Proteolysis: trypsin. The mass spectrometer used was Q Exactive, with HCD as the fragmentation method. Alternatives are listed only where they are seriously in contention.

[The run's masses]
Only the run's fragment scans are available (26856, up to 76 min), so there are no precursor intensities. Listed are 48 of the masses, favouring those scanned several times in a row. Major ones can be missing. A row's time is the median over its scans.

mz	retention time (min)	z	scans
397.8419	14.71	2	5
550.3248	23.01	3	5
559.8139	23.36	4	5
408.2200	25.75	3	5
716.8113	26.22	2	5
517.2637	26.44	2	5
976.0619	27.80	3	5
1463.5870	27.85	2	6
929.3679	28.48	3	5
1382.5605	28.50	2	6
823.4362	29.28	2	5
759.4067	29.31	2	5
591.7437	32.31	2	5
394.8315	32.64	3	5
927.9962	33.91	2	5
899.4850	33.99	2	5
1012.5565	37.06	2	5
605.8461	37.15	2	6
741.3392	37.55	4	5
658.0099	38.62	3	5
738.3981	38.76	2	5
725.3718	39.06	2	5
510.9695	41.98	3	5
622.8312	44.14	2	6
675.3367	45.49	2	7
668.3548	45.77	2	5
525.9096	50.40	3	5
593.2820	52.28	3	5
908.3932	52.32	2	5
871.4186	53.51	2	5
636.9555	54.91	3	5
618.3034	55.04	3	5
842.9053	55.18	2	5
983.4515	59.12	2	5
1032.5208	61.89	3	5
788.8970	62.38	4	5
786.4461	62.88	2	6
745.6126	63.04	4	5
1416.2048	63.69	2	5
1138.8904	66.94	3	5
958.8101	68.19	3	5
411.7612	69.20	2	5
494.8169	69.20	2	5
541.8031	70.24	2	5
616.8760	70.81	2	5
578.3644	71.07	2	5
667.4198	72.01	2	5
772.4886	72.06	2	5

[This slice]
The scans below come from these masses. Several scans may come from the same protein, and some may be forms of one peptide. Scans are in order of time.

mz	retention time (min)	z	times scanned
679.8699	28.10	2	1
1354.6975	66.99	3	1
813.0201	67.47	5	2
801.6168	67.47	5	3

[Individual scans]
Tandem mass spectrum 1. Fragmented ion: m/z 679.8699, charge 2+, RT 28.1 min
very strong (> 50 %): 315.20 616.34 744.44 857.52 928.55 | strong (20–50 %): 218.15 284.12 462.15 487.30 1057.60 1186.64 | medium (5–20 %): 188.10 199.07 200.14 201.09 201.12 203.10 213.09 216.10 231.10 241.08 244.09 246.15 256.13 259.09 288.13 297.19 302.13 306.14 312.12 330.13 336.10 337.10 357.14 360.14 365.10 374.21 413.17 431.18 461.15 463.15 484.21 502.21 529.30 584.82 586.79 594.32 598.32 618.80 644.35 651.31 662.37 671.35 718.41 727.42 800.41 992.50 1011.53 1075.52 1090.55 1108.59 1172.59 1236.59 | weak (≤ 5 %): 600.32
Matched peaks: 744.44 y6; 857.52 y7; 928.55 y8; 616.34 y5; 487.30 y4; 1057.60 y9; 284.12 b3-18; 1186.64 y10; 431.18 b4; 330.13 EEA internal; 259.09 EE internal; 231.10 TE internal; 360.14 TEE internal; 484.21 b5-18; 644.35 y11^2; 502.21 b5; 241.08 EE-18 internal; 413.17 b4-18; 671.35 prec-17^2; 727.42 y6-17; 374.21 y3; 598.32 y5-18; 312.12 EEA-18 internal; 213.09 TE-18 internal; 203.10 TE-28 internal; 302.13 b3; 201.09 EA internal; 584.82 y10-18^2; 529.30 y9^2; 246.15 y2
Assignment: ATEEAIKELQAR (confidence 0.99)

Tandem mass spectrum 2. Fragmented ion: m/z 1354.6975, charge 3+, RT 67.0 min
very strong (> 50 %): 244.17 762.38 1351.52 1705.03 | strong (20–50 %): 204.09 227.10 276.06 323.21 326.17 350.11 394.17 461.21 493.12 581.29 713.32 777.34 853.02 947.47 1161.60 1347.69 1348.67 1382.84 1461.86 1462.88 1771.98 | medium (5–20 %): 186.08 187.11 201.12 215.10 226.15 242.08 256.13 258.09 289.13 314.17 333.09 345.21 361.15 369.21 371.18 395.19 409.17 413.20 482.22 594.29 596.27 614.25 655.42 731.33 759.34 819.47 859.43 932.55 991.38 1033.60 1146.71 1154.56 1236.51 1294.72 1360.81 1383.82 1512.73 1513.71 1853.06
Matched peaks: 1351.52 b11; 244.17 y2; 493.12 b4; 276.06 b2; 1348.67 prec-18^3; 226.15 y2-18; 345.21 y3; 333.09 b3; 1853.06 y16; 1383.82 y12; 991.38 b8
Assignment: DC(cam)GC(cam)KPC(cam)IC(cam)TVPEVSSVFIFPPKPK(cm)DVLTITLTPK (confidence 0.30)

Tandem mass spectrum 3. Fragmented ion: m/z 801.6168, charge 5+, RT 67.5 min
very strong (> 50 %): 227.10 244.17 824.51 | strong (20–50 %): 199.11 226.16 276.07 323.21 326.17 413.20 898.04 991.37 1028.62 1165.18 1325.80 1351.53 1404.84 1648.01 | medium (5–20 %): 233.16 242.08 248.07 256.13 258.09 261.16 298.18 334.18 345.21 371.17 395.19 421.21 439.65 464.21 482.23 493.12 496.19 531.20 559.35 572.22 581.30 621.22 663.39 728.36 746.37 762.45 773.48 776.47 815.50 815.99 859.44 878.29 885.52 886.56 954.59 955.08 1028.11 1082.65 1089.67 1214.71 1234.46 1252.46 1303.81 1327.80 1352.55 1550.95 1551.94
Matched peaks: 227.10 PE internal; 824.51 y15^2; 244.17 y2; 326.17 VPE internal; 199.11 TP internal; 323.21 PPK internal; 1028.62 y18^2 M+1; 276.07 b2; 226.16 y2-18; 1351.53 b11; 1325.80 y12; 991.37 b8; 1648.01 y15; 413.20 PEVS internal; 898.04 y16^2; 345.21 y3; 878.29 b7; 1028.11 y18^2; 493.12 b4; 233.16 FI-28 internal; 261.16 FI internal; 773.48 y7; 559.35 y5; 371.17 PC(cam)I internal; 1550.95 y14; 439.65 b7^2; 248.07 a2; 531.20 PC(cam)IC(cam) internal; 815.99 y15-17^2; 258.09 PC(cam) internal; 1234.46 b10-18; 621.22 b5; 1252.46 b10; 1082.65 y10-18; 815.50 y15-18^2; 421.21 SSVF internal; 954.59 y17^2; 496.19 b8^2; 334.18 SVF internal; 298.18 TVP internal; 886.56 y8
Assignment: DC(cam)GC(cam)KPC(cam)IC(cam)TVPEVSSVFIFPPKPKDVLTITLTPK (confidence 0.99)

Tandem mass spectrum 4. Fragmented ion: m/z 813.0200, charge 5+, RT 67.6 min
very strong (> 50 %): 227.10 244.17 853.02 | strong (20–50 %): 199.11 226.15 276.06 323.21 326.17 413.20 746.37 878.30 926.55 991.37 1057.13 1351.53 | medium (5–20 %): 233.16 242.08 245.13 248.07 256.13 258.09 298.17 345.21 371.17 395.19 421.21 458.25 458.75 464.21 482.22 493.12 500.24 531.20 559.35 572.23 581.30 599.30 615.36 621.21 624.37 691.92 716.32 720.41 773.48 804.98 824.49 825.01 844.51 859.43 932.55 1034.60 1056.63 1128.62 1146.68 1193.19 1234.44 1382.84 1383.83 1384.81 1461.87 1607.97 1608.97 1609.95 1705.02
Matched peaks: 853.02 y15^2; 244.17 y2; 326.17 VPE internal; 226.15 y2-18; 323.21 PPK internal; 276.06 b2; 991.37 b8; 1057.13 y18^2 M+1; 1351.53 b11; 926.55 y16^2; 878.30 b7; 413.20 PEVS internal; 1705.02 y15; 493.12 b4; 371.17 PC(cam)I internal; 345.21 y3; 559.35 y5; 773.48 y7; 1056.63 y18^2; 1608.97 y14 M+1; 720.41 PPKPK(cam)D internal; 1234.44 b10-18; 421.21 SSVF internal; 844.51 y15-17^2; 1607.97 y14; 531.20 PC(cam)IC(cam) internal; 691.92 y12^2; 1193.19 y21^2; 298.17 TVP internal; 500.24 PEVSS internal; 599.30 PEVSSV internal; 248.07 a2; 621.21 b5
Assignment: DC(cam)GC(cam)KPC(cam)IC(cam)TVPEVSSVFIFPPKPK(cam)DVLTITLTPK (confidence 0.30) or DC(cam)GC(cam)KPC(cam)IC(cam)TVPEVSSVFIFPPKPKD(cam)VLTITLTPK (confidence 0.05)
The peaks do not settle the modification site.

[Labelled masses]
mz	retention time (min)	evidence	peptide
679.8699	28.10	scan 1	ATEEAIKELQAR
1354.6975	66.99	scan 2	DC(cam)GC(cam)KPC(cam)IC(cam)TVPEVSSVFIFPPKPK(cm)DVLTITLTPK (only a guess)
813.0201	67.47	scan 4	DC(cam)GC(cam)KPC(cam)IC(cam)TVPEVSSVFIFPPKPK(cam)DVLTITLTPK (only a guess)
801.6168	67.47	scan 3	DC(cam)GC(cam)KPC(cam)IC(cam)TVPEVSSVFIFPPKPKDVLTITLTPK